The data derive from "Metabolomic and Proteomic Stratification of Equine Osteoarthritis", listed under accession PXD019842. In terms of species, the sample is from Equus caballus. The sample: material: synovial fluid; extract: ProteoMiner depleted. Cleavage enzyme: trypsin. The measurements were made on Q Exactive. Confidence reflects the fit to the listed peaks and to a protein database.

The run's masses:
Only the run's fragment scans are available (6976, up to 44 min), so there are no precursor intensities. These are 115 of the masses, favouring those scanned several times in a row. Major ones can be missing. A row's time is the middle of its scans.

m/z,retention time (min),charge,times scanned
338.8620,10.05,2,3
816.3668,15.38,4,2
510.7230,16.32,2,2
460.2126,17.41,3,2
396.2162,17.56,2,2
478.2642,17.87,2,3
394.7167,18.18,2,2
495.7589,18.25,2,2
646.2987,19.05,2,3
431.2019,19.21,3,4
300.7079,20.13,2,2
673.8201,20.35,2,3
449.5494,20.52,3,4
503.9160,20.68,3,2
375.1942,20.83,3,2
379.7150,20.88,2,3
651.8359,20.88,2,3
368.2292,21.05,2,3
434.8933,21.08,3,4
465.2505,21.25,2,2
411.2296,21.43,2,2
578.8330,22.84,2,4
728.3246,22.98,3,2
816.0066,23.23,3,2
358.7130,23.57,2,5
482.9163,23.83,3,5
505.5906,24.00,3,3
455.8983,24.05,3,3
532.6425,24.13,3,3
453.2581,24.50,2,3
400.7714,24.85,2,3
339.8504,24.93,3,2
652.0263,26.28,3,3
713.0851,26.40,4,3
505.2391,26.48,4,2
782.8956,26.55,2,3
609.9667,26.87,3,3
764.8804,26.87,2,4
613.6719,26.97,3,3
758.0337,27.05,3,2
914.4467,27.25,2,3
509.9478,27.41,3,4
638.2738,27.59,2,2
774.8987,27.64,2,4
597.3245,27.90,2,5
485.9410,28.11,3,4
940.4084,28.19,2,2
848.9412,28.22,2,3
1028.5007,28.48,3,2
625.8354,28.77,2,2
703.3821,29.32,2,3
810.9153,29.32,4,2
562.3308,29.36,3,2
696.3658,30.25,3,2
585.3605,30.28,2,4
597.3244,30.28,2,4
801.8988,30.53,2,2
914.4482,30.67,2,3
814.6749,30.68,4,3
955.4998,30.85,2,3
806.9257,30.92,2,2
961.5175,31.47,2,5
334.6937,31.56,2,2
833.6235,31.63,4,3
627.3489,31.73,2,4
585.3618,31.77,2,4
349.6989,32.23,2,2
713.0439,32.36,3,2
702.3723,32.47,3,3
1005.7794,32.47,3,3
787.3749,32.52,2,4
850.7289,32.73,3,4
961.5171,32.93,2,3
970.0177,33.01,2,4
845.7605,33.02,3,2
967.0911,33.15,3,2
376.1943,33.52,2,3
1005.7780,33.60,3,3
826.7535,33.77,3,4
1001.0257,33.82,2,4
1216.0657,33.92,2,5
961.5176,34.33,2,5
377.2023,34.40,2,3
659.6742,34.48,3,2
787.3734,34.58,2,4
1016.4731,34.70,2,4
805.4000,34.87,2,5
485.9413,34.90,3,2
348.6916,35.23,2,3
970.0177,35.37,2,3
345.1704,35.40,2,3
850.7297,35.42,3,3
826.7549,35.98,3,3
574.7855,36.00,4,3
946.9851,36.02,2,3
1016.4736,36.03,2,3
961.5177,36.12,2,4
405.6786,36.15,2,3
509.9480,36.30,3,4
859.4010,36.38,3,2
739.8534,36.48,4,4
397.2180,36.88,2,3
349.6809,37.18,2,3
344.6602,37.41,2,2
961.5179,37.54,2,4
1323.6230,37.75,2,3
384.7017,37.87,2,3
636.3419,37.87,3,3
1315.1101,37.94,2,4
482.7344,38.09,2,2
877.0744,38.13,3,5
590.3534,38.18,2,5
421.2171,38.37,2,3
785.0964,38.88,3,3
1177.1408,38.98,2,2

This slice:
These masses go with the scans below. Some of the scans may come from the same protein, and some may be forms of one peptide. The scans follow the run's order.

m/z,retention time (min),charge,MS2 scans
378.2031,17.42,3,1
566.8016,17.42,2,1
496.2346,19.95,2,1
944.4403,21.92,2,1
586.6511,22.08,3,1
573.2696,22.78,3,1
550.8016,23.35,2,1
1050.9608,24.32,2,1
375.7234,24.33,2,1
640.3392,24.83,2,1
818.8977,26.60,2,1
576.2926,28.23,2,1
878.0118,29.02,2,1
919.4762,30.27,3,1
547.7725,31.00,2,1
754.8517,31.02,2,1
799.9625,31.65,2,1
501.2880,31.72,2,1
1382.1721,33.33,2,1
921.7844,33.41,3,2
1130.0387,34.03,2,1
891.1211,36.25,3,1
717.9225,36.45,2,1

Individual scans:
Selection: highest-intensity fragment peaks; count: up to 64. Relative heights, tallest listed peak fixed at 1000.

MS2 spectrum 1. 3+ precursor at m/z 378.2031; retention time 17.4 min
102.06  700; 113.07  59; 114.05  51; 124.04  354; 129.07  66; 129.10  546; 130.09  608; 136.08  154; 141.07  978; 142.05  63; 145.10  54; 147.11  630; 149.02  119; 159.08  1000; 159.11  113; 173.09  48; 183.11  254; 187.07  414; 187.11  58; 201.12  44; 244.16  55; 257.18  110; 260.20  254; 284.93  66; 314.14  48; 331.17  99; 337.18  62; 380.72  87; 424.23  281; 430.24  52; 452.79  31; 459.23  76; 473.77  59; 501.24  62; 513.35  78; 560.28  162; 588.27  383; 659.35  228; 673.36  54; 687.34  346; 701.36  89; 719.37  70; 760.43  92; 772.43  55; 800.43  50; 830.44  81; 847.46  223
Match: GEVSSRQELK 99%
Peak labels: 147.11 = y1, 260.20 = y2, 760.43 = y6, 380.72 = y6^2, 847.46 = y7, 424.23 = y7^2, 473.77 = y8^2, 187.07 = b2, 129.10 = y1-H2O, 130.09 = y1-NH3, 830.44 = y7-NH3, 159.08 = a2, 331.17 = int. SSR, 430.24 = int. VSSR, 459.23 = int. SSRQ, 501.24 = int. SRQE, 102.06 = imm. E

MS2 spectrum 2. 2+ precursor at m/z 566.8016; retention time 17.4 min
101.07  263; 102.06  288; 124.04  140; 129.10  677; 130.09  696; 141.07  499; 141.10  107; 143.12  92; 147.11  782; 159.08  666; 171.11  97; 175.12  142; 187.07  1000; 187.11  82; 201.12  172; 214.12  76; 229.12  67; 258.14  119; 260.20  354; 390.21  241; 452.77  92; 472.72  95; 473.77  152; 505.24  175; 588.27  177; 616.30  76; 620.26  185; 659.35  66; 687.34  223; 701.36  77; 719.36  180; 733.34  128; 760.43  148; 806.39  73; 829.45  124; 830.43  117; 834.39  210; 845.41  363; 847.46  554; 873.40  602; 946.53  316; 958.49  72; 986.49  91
Same neutral mass as scan 1, at another charge and at about the same time. Shared peaks include that scan's b2, y1, y2, y6, y7 and y8^2.
Match: GEVSSRQELK 99%
Peak labels: 147.11 = y1, 260.20 = y2, 760.43 = y6, 847.46 = y7, 946.53 = y8, 473.77 = y8^2, 187.07 = b2, 616.30 = b6, 873.40 = b8, 986.49 = b9, 129.10 = y1-H2O, 130.09 = y1-NH3, 829.45 = y7-H2O, 830.43 = y7-NH3, 159.08 = a2, 258.14 = a3, 845.41 = a8, 958.49 = a9, 187.11 = int. VS, 201.12 = int. EV-CO, 229.12 = int. EV, 101.07 = imm. Q, 102.06 = imm. E

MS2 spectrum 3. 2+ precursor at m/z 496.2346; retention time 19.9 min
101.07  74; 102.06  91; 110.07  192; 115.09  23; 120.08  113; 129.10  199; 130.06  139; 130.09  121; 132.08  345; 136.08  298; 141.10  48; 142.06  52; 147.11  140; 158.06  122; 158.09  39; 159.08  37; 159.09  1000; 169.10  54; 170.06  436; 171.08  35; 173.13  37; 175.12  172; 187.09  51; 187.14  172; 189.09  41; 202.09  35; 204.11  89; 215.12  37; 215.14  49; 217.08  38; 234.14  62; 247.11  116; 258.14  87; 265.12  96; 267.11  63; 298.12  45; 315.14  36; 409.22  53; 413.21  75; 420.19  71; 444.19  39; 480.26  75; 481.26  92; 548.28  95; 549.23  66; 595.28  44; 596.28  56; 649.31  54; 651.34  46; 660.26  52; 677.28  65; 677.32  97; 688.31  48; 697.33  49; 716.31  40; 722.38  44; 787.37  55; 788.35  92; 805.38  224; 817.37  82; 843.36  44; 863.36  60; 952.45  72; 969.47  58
Match: unassigned

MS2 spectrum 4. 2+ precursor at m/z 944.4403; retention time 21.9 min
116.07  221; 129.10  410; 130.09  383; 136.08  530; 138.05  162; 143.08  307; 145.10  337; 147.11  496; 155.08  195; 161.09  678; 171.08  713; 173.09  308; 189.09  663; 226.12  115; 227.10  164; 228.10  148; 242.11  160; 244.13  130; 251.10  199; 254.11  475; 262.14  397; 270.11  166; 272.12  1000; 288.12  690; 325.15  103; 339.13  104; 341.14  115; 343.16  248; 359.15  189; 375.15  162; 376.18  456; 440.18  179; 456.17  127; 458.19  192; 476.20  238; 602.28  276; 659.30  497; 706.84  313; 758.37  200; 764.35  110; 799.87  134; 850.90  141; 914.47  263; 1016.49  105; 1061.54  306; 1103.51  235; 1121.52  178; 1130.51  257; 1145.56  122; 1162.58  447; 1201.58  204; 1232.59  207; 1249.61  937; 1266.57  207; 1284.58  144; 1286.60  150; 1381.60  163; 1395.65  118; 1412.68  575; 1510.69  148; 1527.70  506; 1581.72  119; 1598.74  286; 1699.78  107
Match: TSTADYSTFRVGPENDK 99%
Peak labels: 147.11 = y1, 262.14 = y2, 376.18 = y3, 602.28 = y5, 659.30 = y6, 758.37 = y7, 914.47 = y8, 1061.54 = y9, 1162.58 = y10, 1249.61 = y11, 1412.68 = y12, 706.84 = y12^2, 1527.70 = y13, 764.35 = y13^2, 1598.74 = y14, 799.87 = y14^2, 1699.78 = y15, 189.09 = b2, 476.20 = b5, 1130.51 = b10, 1286.60 = b12, 129.10 = y1-H2O, 130.09 = y1-NH3, 244.13 = y2-H2O, 359.15 = y3-NH3, 1145.56 = y10-NH3, 1232.59 = y11-NH3, 1395.65 = y12-NH3, 1510.69 = y13-NH3, 1581.72 = y14-NH3, 171.08 = b2-H2O, 272.12 = b3-H2O, 343.16 = b4-H2O, 458.19 = b5-H2O, 161.09 = a2, 145.10 = int. TA-CO, 155.08 = int. GP, 173.09 = int. TA, 227.10 = int. PE, 251.10 = int. YS, 270.11 = int. TAD-H2O, 288.12 = int. TAD, 341.14 = int. PEN, 375.15 = int. STAD, 456.17 = int. PEND, 136.08 = imm. Y

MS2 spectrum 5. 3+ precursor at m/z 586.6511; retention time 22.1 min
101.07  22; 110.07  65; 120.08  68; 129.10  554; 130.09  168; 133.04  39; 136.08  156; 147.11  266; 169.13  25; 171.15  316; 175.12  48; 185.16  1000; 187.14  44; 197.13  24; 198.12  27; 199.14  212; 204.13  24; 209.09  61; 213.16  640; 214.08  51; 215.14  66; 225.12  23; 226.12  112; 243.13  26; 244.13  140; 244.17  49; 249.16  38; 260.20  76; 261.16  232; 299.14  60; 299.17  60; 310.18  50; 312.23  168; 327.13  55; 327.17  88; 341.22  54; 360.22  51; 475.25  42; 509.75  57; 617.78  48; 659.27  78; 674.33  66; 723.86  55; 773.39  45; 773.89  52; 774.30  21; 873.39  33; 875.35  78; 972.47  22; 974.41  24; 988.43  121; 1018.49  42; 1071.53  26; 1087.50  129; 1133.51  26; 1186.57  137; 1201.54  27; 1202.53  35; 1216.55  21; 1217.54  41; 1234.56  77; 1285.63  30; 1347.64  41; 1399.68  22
Match: VIVVITDGRSQDDVNK 99%
Peak labels: 147.11 = y1, 261.16 = y2, 360.22 = y3, 475.25 = y4, 1018.49 = y9, 509.75 = y9^2, 1133.51 = y10, 1234.56 = y11, 617.78 = y11^2, 1347.64 = y12, 674.33 = y12^2, 723.86 = y13^2, 773.39 = y14^2, 213.16 = b2, 312.23 = b3, 129.10 = y1-H2O, 130.09 = y1-NH3, 244.13 = y2-NH3, 1216.55 = y11-H2O, 1217.54 = y11-NH3, 185.16 = a2, 171.15 = int. VV-CO, 187.14 = int. IT-CO, 197.13 = int. IT-H2O, 199.14 = int. VV, 215.14 = int. IT, 101.07 = imm. Q, 773.89 = y14^2 13C

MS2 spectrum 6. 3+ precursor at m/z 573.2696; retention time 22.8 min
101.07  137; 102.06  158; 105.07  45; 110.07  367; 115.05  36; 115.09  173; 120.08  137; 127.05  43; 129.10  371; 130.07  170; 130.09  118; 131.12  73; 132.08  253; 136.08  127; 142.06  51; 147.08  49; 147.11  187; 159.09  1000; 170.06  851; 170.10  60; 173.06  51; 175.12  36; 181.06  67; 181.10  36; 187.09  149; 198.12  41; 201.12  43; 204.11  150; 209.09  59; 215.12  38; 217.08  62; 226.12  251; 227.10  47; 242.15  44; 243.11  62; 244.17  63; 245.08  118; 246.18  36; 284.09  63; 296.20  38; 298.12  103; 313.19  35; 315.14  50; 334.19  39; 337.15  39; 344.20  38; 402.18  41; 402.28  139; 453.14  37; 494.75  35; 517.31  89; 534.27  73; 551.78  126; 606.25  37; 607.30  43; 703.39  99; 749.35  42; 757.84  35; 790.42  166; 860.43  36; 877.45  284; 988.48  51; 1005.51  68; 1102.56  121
Match: WQGDEPQSSWDRVK 99%
Peak labels: 147.11 = y1, 246.18 = y2, 402.28 = y3, 517.31 = y4, 703.39 = y5, 790.42 = y6, 877.45 = y7, 1005.51 = y8, 1102.56 = y9, 551.78 = y9^2, 315.14 = b2, 129.10 = y1-H2O, 130.09 = y1-NH3, 860.43 = y7-NH3, 988.48 = y8-NH3, 494.75 = y8-NH3^2, 607.30 = y10-H2O^2, 757.84 = y13-NH3^2, 298.12 = b2-NH3, 101.07 = imm. Q, 102.06 = imm. E, 159.09 = imm. W

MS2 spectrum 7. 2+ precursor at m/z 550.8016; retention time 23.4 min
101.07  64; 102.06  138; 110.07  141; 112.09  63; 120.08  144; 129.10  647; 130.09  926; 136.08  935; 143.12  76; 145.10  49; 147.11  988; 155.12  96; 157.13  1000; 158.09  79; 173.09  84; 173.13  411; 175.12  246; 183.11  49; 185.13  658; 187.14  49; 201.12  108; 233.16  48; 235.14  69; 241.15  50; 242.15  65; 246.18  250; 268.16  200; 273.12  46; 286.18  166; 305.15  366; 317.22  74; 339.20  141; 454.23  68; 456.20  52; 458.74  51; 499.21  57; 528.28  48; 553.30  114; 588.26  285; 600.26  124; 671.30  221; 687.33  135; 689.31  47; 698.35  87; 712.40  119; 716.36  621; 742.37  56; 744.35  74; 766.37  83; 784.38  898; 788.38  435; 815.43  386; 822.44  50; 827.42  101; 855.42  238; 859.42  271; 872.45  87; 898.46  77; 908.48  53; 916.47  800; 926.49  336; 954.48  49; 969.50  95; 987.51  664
Match: LASLSDPELR 35% or something else 65%
Peak labels: 175.12 = y1, 716.36 = y6, 916.47 = y8, 458.74 = y8^2, 987.51 = y9, 185.13 = b2, 158.09 = y1-NH3, 698.35 = y6-H2O, 898.46 = y8-H2O, 969.50 = y9-H2O, 908.48 = b9-H2O, 157.13 = a2, 102.06 = imm. E, 112.09 = imm. R-NH3

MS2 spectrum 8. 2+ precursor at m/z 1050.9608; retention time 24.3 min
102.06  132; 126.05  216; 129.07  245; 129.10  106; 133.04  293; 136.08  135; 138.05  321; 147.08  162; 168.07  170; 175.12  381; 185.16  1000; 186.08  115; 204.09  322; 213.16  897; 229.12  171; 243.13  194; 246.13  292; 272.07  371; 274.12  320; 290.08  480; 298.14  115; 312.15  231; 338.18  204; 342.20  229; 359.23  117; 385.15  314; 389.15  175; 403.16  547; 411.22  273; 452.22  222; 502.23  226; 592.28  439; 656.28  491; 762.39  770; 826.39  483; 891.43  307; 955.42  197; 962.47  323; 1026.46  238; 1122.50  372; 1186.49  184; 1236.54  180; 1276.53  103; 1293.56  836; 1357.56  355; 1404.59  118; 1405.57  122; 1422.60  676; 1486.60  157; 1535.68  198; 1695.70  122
Match: LVEC[Carbamidomethyl]LEGNC[Carbamidomethyl]AEGLGM[Oxidation]NYR 99%
Peak labels: 175.12 = y1, 338.18 = y2, 452.22 = y3, 656.28 = y5, 826.39 = y7, 955.42 = y8, 1026.46 = y9, 1186.49 = y10, 1357.56 = y12, 1486.60 = y13, 213.16 = b2, 342.20 = b3, 502.23 = b4, 592.28 = y5-CH4SO, 762.39 = y7-CH4SO, 891.43 = y8-CH4SO, 962.47 = y9-CH4SO, 1122.50 = y10-CH4SO, 1236.54 = y11-CH4SO, 1293.56 = y12-CH4SO, 1422.60 = y13-CH4SO, 1535.68 = y14-CH4SO, 185.16 = a2, 385.15 = int. EC[Carbamidomethyl]L-H2O, 389.15 = int. VEC[Carbamidomethyl], 403.16 = int. EC[Carbamidomethyl]L, 102.06 = imm. E, 133.04 = imm. C(cam), 136.08 = imm. Y

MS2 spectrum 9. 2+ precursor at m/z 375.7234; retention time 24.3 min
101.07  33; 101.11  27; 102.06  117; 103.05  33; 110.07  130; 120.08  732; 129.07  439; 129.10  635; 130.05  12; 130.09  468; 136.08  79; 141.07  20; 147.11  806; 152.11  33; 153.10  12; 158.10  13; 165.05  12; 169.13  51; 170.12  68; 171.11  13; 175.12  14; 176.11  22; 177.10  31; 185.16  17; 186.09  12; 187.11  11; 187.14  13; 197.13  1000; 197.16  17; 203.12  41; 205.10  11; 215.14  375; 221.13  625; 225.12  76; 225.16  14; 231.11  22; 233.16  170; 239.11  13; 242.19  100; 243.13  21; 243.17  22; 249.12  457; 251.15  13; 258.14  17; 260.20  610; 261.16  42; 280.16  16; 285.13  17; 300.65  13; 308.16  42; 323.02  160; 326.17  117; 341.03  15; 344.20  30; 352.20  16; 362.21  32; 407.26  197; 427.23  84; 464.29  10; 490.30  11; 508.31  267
Match: no reliable match

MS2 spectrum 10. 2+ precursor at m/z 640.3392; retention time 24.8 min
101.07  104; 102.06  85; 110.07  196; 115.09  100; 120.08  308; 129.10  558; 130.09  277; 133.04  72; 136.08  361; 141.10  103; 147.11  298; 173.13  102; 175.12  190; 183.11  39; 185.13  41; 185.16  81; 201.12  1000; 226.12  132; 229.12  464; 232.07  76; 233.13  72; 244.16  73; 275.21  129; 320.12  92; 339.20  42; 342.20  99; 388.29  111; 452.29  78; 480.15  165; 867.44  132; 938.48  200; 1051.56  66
Match: DIIAC[Carbamidomethyl]GFDIKK 99%
Peak labels: 147.11 = y1, 275.21 = y2, 388.29 = y3, 867.44 = y7, 938.48 = y8, 1051.56 = y9, 229.12 = b2, 342.20 = b3, 129.10 = y1-H2O, 130.09 = y1-NH3, 201.12 = a2, 185.13 = int. IA, 232.07 = int. AC[Carbamidomethyl], 320.12 = int. GFD, 480.15 = int. C[Carbamidomethyl]GFD, 120.08 = imm. F, 133.04 = imm. C(cam)

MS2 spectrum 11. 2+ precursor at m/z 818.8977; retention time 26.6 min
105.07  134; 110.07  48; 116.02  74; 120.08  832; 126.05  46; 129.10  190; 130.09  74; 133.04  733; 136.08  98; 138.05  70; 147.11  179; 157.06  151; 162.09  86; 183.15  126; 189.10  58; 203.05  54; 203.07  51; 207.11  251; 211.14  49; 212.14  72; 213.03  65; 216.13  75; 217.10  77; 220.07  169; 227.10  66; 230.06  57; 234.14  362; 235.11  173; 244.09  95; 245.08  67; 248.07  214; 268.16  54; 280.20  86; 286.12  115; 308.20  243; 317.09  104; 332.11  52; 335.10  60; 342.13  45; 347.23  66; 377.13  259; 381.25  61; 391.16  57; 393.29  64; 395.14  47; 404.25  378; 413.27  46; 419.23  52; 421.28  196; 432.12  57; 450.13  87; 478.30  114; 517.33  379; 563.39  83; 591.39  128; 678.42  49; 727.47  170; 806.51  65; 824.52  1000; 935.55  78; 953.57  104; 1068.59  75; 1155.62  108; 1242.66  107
Match: FSC[Carbamidomethyl]SSDEPPILGLSK 99%
Peak labels: 147.11 = y1, 234.14 = y2, 347.23 = y3, 404.25 = y4, 517.33 = y5, 727.47 = y7, 824.52 = y8, 953.57 = y9, 1068.59 = y10, 1155.62 = y11, 1242.66 = y12, 235.11 = b2, 395.14 = b3, 129.10 = y1-H2O, 130.09 = y1-NH3, 216.13 = y2-H2O, 806.51 = y8-H2O, 935.55 = y9-H2O, 217.10 = b2-H2O, 377.13 = b3-H2O, 207.11 = a2, 183.15 = int. PI-CO, 203.07 = int. SD, 211.14 = int. PI, 220.07 = int. SC[Carbamidomethyl]-CO, 227.10 = int. EP, 230.06 = int. SC[Carbamidomethyl]-H2O, 245.08 = int. DE, 248.07 = int. SC[Carbamidomethyl], 308.20 = int. PPI, 317.09 = int. SC[Carbamidomethyl]S-H2O, 332.11 = int. SDE, 335.10 = int. SC[Carbamidomethyl]S, 342.13 = int. DEP, 381.25 = int. PILG, 421.28 = int. PPIL, 450.13 = int. C[Carbamidomethyl]SSD, 478.30 = int. PPILG, 591.39 = int. PPILGL, 120.08 = imm. F, 133.04 = imm. C(cam)

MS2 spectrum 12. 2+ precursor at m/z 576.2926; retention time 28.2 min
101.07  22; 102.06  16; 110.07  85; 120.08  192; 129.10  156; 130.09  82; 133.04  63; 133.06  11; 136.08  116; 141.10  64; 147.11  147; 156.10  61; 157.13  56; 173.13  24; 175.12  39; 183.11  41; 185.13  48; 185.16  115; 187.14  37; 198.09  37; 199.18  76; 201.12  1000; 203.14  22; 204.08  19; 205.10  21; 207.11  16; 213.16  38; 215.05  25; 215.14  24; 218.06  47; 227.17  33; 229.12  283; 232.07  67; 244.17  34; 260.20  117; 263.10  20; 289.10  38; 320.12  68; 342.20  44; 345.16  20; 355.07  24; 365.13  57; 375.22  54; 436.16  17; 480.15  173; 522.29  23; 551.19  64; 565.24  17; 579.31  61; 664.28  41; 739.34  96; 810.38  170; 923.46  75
Compared with scan 10, this peptide measures about 128.09 Da lighter. Shared peaks include that scan's b2, b3 and y1. Moved by the same mass: that scan's y3 to 260.20 (y2 here), y7 to 739.34 (y6 here), y8 to 810.38 (y7 here), y9 to 923.46 (y8 here).
Match: DIIAC[Carbamidomethyl]GFDIK 99%
Peak labels: 147.11 = y1, 260.20 = y2, 375.22 = y3, 522.29 = y4, 579.31 = y5, 739.34 = y6, 810.38 = y7, 923.46 = y8, 229.12 = b2, 342.20 = b3, 129.10 = y1-H2O, 130.09 = y1-NH3, 201.12 = a2, 157.13 = int. IA-CO, 185.13 = int. IA, 199.18 = int. II-CO, 204.08 = int. AC[Carbamidomethyl]-CO, 205.10 = int. GF, 218.06 = int. C[Carbamidomethyl]G, 227.17 = int. II, 232.07 = int. AC[Carbamidomethyl], 263.10 = int. FD, 289.10 = int. AC[Carbamidomethyl]G, 320.12 = int. GFD, 345.16 = int. IAC[Carbamidomethyl], 365.13 = int. C[Carbamidomethyl]GF, 436.16 = int. AC[Carbamidomethyl]GF, 480.15 = int. C[Carbamidomethyl]GFD, 120.08 = imm. F, 133.04 = imm. C(cam)

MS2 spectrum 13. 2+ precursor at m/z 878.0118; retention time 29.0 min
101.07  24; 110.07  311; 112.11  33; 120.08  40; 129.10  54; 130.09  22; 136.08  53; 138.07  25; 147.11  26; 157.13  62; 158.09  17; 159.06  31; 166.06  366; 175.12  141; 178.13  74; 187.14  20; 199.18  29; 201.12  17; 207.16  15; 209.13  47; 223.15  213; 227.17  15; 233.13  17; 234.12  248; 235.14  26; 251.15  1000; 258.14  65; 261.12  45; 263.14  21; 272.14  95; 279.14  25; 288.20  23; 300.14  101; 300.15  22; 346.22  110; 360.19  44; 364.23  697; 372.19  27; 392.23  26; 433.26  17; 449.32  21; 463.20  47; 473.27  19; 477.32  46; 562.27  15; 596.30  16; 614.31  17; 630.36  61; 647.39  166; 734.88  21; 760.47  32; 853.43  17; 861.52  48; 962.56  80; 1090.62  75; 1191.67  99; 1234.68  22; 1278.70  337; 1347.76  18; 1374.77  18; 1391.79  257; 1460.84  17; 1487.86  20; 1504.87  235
Match: IHLISTQTTIPYVLR 99%
Peak labels: 175.12 = y1, 288.20 = y2, 647.39 = y5, 760.47 = y6, 861.52 = y7, 962.56 = y8, 1090.62 = y9, 1191.67 = y10, 1278.70 = y11, 1391.79 = y12, 1504.87 = y13, 251.15 = b2, 364.23 = b3, 477.32 = b4, 158.09 = y1-NH3, 630.36 = y5-NH3, 473.27 = y8-NH3^2, 1374.77 = y12-NH3, 346.22 = b3-H2O, 223.15 = a2, 449.32 = a4, 199.18 = int. LI-CO, 201.12 = int. IS, 227.17 = int. LI, 233.13 = int. PY-CO, 235.14 = int. YV-CO, 261.12 = int. PY, 263.14 = int. YV, 360.19 = int. PYV, 101.07 = imm. Q, 110.07 = imm. H, 136.08 = imm. Y

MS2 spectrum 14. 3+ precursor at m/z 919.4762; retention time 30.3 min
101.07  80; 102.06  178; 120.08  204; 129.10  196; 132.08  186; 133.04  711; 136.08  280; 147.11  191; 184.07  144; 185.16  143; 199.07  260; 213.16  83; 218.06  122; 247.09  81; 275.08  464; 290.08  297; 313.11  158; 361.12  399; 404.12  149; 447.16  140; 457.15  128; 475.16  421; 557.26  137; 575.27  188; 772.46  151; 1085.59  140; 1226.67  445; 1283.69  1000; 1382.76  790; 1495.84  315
Match: GGC[Carbamidomethyl]EAIVDTGTSLIVGPVEEVRELQK 90%
Peak labels: 147.11 = y1, 772.46 = y6, 1226.67 = y10, 1283.69 = y11, 1382.76 = y12, 1495.84 = y13, 275.08 = b3, 404.12 = b4, 475.16 = b5, 129.10 = y1-H2O, 457.15 = b5-H2O, 247.09 = a3, 447.16 = a5, 185.16 = int. IV-CO, 213.16 = int. IV, 218.06 = int. GC[Carbamidomethyl], 290.08 = int. C[Carbamidomethyl]E, 361.12 = int. C[Carbamidomethyl]EA, 101.07 = imm. Q, 102.06 = imm. E, 133.04 = imm. C(cam)

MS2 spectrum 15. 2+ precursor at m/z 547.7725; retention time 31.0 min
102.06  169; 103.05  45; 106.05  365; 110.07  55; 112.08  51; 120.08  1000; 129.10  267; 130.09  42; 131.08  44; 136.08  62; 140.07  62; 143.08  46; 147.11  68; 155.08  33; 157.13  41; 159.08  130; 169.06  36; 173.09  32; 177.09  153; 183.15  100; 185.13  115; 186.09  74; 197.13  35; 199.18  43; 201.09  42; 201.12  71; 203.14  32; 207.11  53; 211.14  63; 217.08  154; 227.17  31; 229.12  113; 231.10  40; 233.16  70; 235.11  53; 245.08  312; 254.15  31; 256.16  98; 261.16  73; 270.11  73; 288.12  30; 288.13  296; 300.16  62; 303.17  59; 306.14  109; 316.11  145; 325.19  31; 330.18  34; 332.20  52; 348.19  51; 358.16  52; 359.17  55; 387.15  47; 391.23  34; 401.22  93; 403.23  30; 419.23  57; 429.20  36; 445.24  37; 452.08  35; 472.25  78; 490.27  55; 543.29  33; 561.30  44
Match: ASFLAAIDEAS 99%
Peak labels: 106.05 = y1, 177.09 = y2, 159.08 = b2, 306.14 = b3, 419.23 = b4, 490.27 = b5, 561.30 = b6, 288.12 = y3-H2O, 288.13 = b3-H2O, 401.22 = b4-H2O, 472.25 = b5-H2O, 543.29 = b6-H2O, 131.08 = a2, 391.23 = a4, 143.08 = int. AA, 157.13 = int. LA-CO, 173.09 = int. EA-CO, 185.13 = int. LA, 201.09 = int. EA, 201.12 = int. ID-CO, 207.11 = int. SF-CO, 217.08 = int. DE-CO, 229.12 = int. ID, 233.16 = int. FL-CO, 235.11 = int. SF, 245.08 = int. DE, 256.16 = int. LAA, 261.16 = int. FL, 300.16 = int. AID, 316.11 = int. DEA, 330.18 = int. SFL-H2O, 332.20 = int. FLA, 348.19 = int. SFL, 358.16 = int. IDE, 403.23 = int. FLAA, 429.20 = int. AIDE, 102.06 = imm. E, 120.08 = imm. F

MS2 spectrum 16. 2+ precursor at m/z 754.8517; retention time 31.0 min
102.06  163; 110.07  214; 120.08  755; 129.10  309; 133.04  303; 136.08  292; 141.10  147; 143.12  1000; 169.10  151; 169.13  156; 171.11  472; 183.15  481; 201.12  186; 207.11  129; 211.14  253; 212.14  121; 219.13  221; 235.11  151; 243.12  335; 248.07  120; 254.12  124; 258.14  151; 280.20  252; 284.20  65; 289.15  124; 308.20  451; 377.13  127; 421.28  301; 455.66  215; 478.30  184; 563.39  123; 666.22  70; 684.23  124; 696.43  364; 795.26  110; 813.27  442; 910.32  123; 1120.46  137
Compared with scan 11, this peptide measures about 128.09 Da lighter. Shared peaks include scan 11's b2. Shifted by that mass: scan 11's y3 to 219.13 (y2 here), y8 to 696.43 (y7 here).
Match: FSC[Carbamidomethyl]SSDEPPILGLS 90%
Peak labels: 219.13 = y2, 696.43 = y7, 235.11 = b2, 684.23 = b6, 813.27 = b7, 910.32 = b8, 1120.46 = b10, 201.12 = y2-H2O, 258.14 = y3-H2O, 377.13 = b3-H2O, 666.22 = b6-H2O, 795.26 = b7-H2O, 207.11 = a2, 284.20 = int. ILG, 308.20 = int. PPI, 421.28 = int. PPIL, 478.30 = int. PPILG, 102.06 = imm. E, 120.08 = imm. F, 133.04 = imm. C(cam)

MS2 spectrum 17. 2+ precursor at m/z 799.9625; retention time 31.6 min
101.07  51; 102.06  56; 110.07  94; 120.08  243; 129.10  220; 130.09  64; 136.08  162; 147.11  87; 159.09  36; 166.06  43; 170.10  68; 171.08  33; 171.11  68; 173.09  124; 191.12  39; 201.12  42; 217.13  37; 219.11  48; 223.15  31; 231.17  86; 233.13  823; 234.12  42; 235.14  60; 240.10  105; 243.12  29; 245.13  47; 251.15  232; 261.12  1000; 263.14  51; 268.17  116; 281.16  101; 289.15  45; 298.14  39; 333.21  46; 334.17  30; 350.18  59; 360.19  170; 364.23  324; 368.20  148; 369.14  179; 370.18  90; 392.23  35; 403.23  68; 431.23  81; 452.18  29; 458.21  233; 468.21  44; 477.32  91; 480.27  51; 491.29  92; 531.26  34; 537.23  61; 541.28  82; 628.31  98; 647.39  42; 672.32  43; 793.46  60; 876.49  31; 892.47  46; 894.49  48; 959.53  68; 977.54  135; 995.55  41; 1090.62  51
Against scan 13, this peptide measures about 156.10 Da lighter. The peaks in common include scan 13's b2, b3 and b4. Moved by the same mass: that scan's y5 to 491.29 (y4 here).
Match: IHLISTQTTIPYVL 99%
Peak labels: 231.17 = y2, 491.29 = y4, 251.15 = b2, 364.23 = b3, 477.32 = b4, 793.46 = b7, 995.55 = b9, 647.39 = b6-H2O, 876.49 = b8-H2O, 977.54 = b9-H2O, 1090.62 = b10-H2O, 223.15 = a2, 360.19 = int. PYV, 101.07 = imm. Q, 110.07 = imm. H, 136.08 = imm. Y

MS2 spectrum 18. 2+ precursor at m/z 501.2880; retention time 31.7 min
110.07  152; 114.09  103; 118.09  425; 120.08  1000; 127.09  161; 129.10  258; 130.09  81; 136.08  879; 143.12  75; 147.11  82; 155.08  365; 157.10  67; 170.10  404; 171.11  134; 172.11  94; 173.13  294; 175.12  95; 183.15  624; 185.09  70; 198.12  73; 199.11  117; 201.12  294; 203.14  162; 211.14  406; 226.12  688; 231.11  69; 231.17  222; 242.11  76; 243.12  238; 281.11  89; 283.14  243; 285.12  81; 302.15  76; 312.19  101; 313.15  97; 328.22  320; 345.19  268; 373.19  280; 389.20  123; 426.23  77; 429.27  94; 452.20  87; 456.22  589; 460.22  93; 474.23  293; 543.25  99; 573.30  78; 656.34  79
Match: ISPGAFTPLV 99%
Peak labels: 118.09 = y1, 231.17 = y2, 328.22 = y3, 429.27 = y4, 201.12 = b2, 426.23 = b5, 573.30 = b6, 656.34 = b7-H2O, 173.13 = a2, 226.12 = int. PGA, 242.11 = int. SPG, 312.19 = int. TPL, 313.15 = int. SPGA, 373.19 = int. PGAF, 474.23 = int. PGAFT, 120.08 = imm. F

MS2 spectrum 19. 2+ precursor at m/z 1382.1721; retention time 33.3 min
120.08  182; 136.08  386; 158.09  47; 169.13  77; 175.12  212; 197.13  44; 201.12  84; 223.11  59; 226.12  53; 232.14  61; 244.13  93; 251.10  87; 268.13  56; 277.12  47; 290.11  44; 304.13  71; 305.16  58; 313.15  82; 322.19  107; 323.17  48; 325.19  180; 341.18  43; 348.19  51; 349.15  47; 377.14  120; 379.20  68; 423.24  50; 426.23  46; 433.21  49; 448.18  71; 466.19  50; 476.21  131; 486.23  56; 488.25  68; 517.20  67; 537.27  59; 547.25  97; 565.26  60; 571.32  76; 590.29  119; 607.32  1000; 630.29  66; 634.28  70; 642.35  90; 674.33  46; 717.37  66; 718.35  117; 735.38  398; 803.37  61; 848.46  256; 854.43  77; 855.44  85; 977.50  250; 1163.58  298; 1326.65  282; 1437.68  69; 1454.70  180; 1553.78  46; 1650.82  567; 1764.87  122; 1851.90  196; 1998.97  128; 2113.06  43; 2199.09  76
Match: ASYSGVSLFSNPVQYWEIQPSTFR 99%
Peak labels: 175.12 = y1, 322.19 = y2, 423.24 = y3, 607.32 = y5, 735.38 = y6, 848.46 = y7, 977.50 = y8, 1163.58 = y9, 1326.65 = y10, 1454.70 = y11, 1553.78 = y12, 1650.82 = y13, 1764.87 = y14, 1851.90 = y15, 1998.97 = y16, 2199.09 = y18, 466.19 = b5, 565.26 = b6, 158.09 = y1-NH3, 305.16 = y2-NH3, 590.29 = y5-NH3, 717.37 = y6-H2O, 718.35 = y6-NH3, 304.13 = b3-H2O, 448.18 = b5-H2O, 547.25 = b6-H2O, 634.28 = b7-H2O, 537.27 = a6, 169.13 = int. PV-CO, 197.13 = int. PV, 201.12 = int. SL, 223.11 = int. SY-CO, 226.12 = int. QP, 244.13 = int. SGV, 251.10 = int. SY, 313.15 = int. QPS, 325.19 = int. PVQ, 348.19 = int. SLF, 349.15 = int. FSN, 426.23 = int. IQPS, 433.21 = int. PSTF, 488.25 = int. PVQY, 674.33 = int. PVQYW, 803.37 = int. PVQYWE, 120.08 = imm. F, 136.08 = imm. Y

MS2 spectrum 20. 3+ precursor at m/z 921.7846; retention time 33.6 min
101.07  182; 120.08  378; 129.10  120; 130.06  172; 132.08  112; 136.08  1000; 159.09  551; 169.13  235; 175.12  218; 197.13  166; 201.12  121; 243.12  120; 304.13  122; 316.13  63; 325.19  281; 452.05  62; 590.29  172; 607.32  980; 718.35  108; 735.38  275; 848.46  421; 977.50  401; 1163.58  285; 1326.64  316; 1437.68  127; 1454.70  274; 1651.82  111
Same neutral mass as scan 19, in a different charge state and at about the same time. Recurring here: scan 19's y1, y5, y6, y7, y8, y9, y10 and y11.
Match: ASYSGVSLFSNPVQYWEIQPSTFR 90%
Peak labels: 175.12 = y1, 607.32 = y5, 735.38 = y6, 848.46 = y7, 977.50 = y8, 1163.58 = y9, 1326.64 = y10, 1454.70 = y11, 590.29 = y5-NH3, 718.35 = y6-NH3, 304.13 = b3-H2O, 169.13 = int. PV-CO, 197.13 = int. PV, 201.12 = int. SL, 316.13 = int. WE, 325.19 = int. PVQ, 101.07 = imm. Q, 120.08 = imm. F, 136.08 = imm. Y, 159.09 = imm. W

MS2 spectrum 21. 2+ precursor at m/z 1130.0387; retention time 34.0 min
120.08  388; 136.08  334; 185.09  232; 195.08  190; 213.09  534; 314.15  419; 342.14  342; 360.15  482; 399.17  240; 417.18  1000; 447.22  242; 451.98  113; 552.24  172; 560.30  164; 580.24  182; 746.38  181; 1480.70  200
Match: [Delta:H(2)C(2)]-EGFGYLSPTGTTEFWLGNEK 40% or something else 60%
Peak labels: 447.22 = y4, 560.30 = y5, 746.38 = y6, 213.09 = b2, 360.15 = b3, 417.18 = b4, 580.24 = b5, 195.08 = b2-H2O, 342.14 = b3-H2O, 399.17 = b4-H2O, 185.09 = a2, 552.24 = a5, 120.08 = imm. F, 136.08 = imm. Y

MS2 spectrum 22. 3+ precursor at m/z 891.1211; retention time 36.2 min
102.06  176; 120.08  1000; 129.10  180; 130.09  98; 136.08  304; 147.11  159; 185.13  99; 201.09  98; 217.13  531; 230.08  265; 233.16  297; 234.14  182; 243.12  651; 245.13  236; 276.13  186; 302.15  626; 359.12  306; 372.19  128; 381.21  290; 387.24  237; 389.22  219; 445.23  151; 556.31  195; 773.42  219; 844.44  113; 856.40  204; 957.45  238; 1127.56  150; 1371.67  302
Match: QFLLAAEAIDDIPFGITSSSDVFSK 90%
Peak labels: 147.11 = y1, 234.14 = y2, 381.21 = y3, 856.40 = y8, 957.45 = y9, 1127.56 = y11, 1371.67 = y13, 276.13 = b2, 389.22 = b3, 773.42 = b7, 129.10 = y1-H2O, 130.09 = y1-NH3, 372.19 = b3-NH3, 556.31 = b5-NH3, 185.13 = int. LA, 201.09 = int. AE, 217.13 = int. PF-CO, 245.13 = int. PF, 302.15 = int. PFG, 102.06 = imm. E, 120.08 = imm. F

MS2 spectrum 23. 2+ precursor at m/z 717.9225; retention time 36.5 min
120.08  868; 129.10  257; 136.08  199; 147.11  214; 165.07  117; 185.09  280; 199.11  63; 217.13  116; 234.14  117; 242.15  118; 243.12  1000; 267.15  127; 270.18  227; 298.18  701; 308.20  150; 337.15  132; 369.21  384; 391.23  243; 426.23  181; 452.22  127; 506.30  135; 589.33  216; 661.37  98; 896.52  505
Match: [Acetyl]-AALAGLPPLPTPFK 99%
Peak labels: 147.11 = y1, 391.23 = y3, 589.33 = y5, 896.52 = y8, 185.09 = b2, 298.18 = b3, 369.21 = b4, 426.23 = b5, 129.10 = y1-H2O, 270.18 = a3, 199.11 = int. PT, 242.15 = int. LAG, 308.20 = int. LPP, 506.30 = int. PPLPT, 120.08 = imm. F

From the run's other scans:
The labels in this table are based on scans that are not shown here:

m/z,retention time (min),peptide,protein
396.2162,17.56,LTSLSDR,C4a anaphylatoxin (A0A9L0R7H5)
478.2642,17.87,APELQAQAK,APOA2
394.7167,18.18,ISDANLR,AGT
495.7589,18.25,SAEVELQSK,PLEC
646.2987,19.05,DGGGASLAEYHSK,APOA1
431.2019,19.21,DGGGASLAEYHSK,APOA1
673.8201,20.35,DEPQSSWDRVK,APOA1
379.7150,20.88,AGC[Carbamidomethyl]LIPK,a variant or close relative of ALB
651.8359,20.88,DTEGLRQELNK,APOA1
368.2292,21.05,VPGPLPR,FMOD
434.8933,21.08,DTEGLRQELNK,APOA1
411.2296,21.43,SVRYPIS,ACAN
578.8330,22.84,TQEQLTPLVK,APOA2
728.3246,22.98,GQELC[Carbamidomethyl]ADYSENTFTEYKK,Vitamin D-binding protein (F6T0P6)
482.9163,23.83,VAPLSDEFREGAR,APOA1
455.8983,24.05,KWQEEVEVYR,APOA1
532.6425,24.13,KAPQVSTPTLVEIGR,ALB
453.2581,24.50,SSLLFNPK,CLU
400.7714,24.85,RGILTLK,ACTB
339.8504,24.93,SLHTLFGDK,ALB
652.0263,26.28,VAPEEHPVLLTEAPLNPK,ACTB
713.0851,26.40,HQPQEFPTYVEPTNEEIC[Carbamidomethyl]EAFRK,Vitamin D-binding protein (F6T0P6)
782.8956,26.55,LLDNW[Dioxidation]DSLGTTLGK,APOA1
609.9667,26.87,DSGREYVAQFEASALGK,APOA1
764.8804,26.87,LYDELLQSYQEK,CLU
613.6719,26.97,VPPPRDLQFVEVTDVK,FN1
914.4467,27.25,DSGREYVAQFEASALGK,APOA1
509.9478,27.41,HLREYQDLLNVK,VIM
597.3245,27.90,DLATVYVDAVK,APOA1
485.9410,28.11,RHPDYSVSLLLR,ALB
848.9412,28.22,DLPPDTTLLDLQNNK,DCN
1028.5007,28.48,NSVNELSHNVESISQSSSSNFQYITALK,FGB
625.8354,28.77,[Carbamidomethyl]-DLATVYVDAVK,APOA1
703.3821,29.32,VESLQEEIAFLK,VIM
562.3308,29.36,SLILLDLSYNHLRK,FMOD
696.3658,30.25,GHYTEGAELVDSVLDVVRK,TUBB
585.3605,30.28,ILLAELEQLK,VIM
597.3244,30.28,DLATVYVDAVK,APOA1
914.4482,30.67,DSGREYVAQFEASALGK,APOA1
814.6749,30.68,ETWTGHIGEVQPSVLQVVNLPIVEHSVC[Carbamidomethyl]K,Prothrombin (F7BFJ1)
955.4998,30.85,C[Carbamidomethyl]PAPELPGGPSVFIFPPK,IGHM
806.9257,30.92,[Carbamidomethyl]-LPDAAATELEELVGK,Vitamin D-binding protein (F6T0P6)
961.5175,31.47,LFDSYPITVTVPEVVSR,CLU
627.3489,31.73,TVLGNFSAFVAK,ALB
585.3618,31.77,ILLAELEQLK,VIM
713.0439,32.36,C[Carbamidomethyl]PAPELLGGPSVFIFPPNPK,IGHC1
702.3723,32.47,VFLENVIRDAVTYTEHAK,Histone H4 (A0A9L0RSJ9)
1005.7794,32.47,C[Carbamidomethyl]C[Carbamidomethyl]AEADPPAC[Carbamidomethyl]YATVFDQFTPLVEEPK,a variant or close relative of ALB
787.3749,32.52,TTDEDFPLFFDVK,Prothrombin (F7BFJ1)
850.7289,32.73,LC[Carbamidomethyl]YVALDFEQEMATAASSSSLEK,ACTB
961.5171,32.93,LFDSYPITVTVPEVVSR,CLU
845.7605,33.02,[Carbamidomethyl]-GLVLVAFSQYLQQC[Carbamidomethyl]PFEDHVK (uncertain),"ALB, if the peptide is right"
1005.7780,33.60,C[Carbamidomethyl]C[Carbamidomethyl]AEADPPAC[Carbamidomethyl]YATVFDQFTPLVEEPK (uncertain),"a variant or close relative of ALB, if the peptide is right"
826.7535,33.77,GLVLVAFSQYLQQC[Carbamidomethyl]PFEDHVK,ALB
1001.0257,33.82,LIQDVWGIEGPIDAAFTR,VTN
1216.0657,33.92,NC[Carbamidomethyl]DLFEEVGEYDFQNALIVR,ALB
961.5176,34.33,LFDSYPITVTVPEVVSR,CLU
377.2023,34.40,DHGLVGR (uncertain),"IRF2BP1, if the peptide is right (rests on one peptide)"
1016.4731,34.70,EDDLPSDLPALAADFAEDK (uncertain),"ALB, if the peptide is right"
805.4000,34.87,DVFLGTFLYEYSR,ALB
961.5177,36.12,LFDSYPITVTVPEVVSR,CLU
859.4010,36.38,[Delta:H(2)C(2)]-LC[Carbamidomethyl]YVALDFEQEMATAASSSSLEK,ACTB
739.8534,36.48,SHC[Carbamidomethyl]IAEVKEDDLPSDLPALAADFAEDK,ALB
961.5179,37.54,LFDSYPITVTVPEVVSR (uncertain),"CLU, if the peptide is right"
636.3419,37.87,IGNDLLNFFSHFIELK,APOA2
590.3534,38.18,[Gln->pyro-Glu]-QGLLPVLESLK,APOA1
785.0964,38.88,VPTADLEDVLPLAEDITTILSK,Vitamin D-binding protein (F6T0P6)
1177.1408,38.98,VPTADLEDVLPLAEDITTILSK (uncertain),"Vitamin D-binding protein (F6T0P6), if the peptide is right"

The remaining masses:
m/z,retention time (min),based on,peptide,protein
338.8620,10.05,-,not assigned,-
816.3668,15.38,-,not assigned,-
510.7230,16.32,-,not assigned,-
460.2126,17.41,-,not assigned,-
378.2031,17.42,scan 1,GEVSSRQELK,EEF2
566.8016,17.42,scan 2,GEVSSRQELK,EEF2
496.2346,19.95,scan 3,not assigned,-
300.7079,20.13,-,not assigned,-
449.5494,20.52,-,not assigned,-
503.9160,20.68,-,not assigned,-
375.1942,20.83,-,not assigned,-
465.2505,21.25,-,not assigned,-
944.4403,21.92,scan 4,TSTADYSTFRVGPENDK,FGG
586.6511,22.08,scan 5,VIVVITDGRSQDDVNK,COL14A1
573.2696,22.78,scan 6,WQGDEPQSSWDRVK,APOA1
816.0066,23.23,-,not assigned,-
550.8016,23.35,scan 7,LASLSDPELR (only a guess),-
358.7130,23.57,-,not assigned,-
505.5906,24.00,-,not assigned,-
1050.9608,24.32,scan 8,LVEC[Carbamidomethyl]LEGNC[Carbamidomethyl]AEGLGM[Oxidation]NYR,Prothrombin (F7BFJ1)
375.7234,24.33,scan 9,not assigned,-
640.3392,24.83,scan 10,DIIAC[Carbamidomethyl]GFDIKK,WARS1
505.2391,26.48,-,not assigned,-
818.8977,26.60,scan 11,FSC[Carbamidomethyl]SSDEPPILGLSK,LGALS3BP
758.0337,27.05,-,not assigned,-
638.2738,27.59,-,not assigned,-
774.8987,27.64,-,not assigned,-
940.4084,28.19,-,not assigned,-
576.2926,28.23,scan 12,DIIAC[Carbamidomethyl]GFDIK,WARS1
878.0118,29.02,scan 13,IHLISTQTTIPYVLR,FGG
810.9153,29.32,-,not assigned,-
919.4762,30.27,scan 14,GGC[Carbamidomethyl]EAIVDTGTSLIVGPVEEVRELQK,CTSD
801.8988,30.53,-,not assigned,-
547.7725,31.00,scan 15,ASFLAAIDEAS,APOA1
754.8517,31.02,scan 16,FSC[Carbamidomethyl]SSDEPPILGLS,LGALS3BP
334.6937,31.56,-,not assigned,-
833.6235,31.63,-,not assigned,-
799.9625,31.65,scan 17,IHLISTQTTIPYVL,FGG
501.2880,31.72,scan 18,ISPGAFTPLV,DCN
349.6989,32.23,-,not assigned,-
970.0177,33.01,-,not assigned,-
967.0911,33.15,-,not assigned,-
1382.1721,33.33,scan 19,ASYSGVSLFSNPVQYWEIQPSTFR,DCN
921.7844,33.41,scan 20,ASYSGVSLFSNPVQYWEIQPSTFR,DCN
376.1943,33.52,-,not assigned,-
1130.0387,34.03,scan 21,[Delta:H(2)C(2)]-EGFGYLSPTGTTEFWLGNEK (only a guess),"FGG, if the peptide is right"
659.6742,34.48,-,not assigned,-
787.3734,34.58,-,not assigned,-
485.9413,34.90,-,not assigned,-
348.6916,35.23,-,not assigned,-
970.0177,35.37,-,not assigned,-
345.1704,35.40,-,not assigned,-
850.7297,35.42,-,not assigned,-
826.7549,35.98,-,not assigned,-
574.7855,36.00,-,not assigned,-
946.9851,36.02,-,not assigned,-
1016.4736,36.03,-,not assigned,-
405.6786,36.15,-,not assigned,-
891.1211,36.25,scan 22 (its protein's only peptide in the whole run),QFLLAAEAIDDIPFGITSSSDVFSK,P4HB (rests on one peptide)
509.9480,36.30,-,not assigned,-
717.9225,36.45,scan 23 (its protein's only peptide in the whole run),[Acetyl]-AALAGLPPLPTPFK,VTA1 (rests on one peptide)
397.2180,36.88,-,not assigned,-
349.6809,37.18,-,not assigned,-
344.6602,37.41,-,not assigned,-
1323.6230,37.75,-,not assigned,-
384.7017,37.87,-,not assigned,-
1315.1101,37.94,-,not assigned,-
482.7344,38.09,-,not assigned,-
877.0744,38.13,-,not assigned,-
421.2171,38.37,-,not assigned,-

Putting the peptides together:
- Scans 4, 13 and 17: 3 peptides of Fibrinogen gamma chain (FGG, F6W2Y1). These scans cover residues 266-280 and 290-306 of its 444 residues. Scan 21 may belong here too.
- Scans 6 and 15: 2 peptides of Apolipoprotein A-I (APOA1, A0A9L0RR06). These scans cover residues 22-35 and 235-245 of its 251 residues.
- Scans 10 and 12: 2 peptides of Tryptophan--tRNA ligase, cytoplasmic (WARS1, A0A9L0R368). These scans cover residues 216-226 of its 466 residues.
- Scans 11 and 16: 2 peptides of Galectin-3-binding protein (LGALS3BP, A0A3Q2I8H8). These scans cover residues 476-490 of its 567 residues.
- Scans 18, 19 and 20: 2 peptides of Decorin (DCN, O46542). These scans cover residues 121-130 and 323-346 of its 360 residues.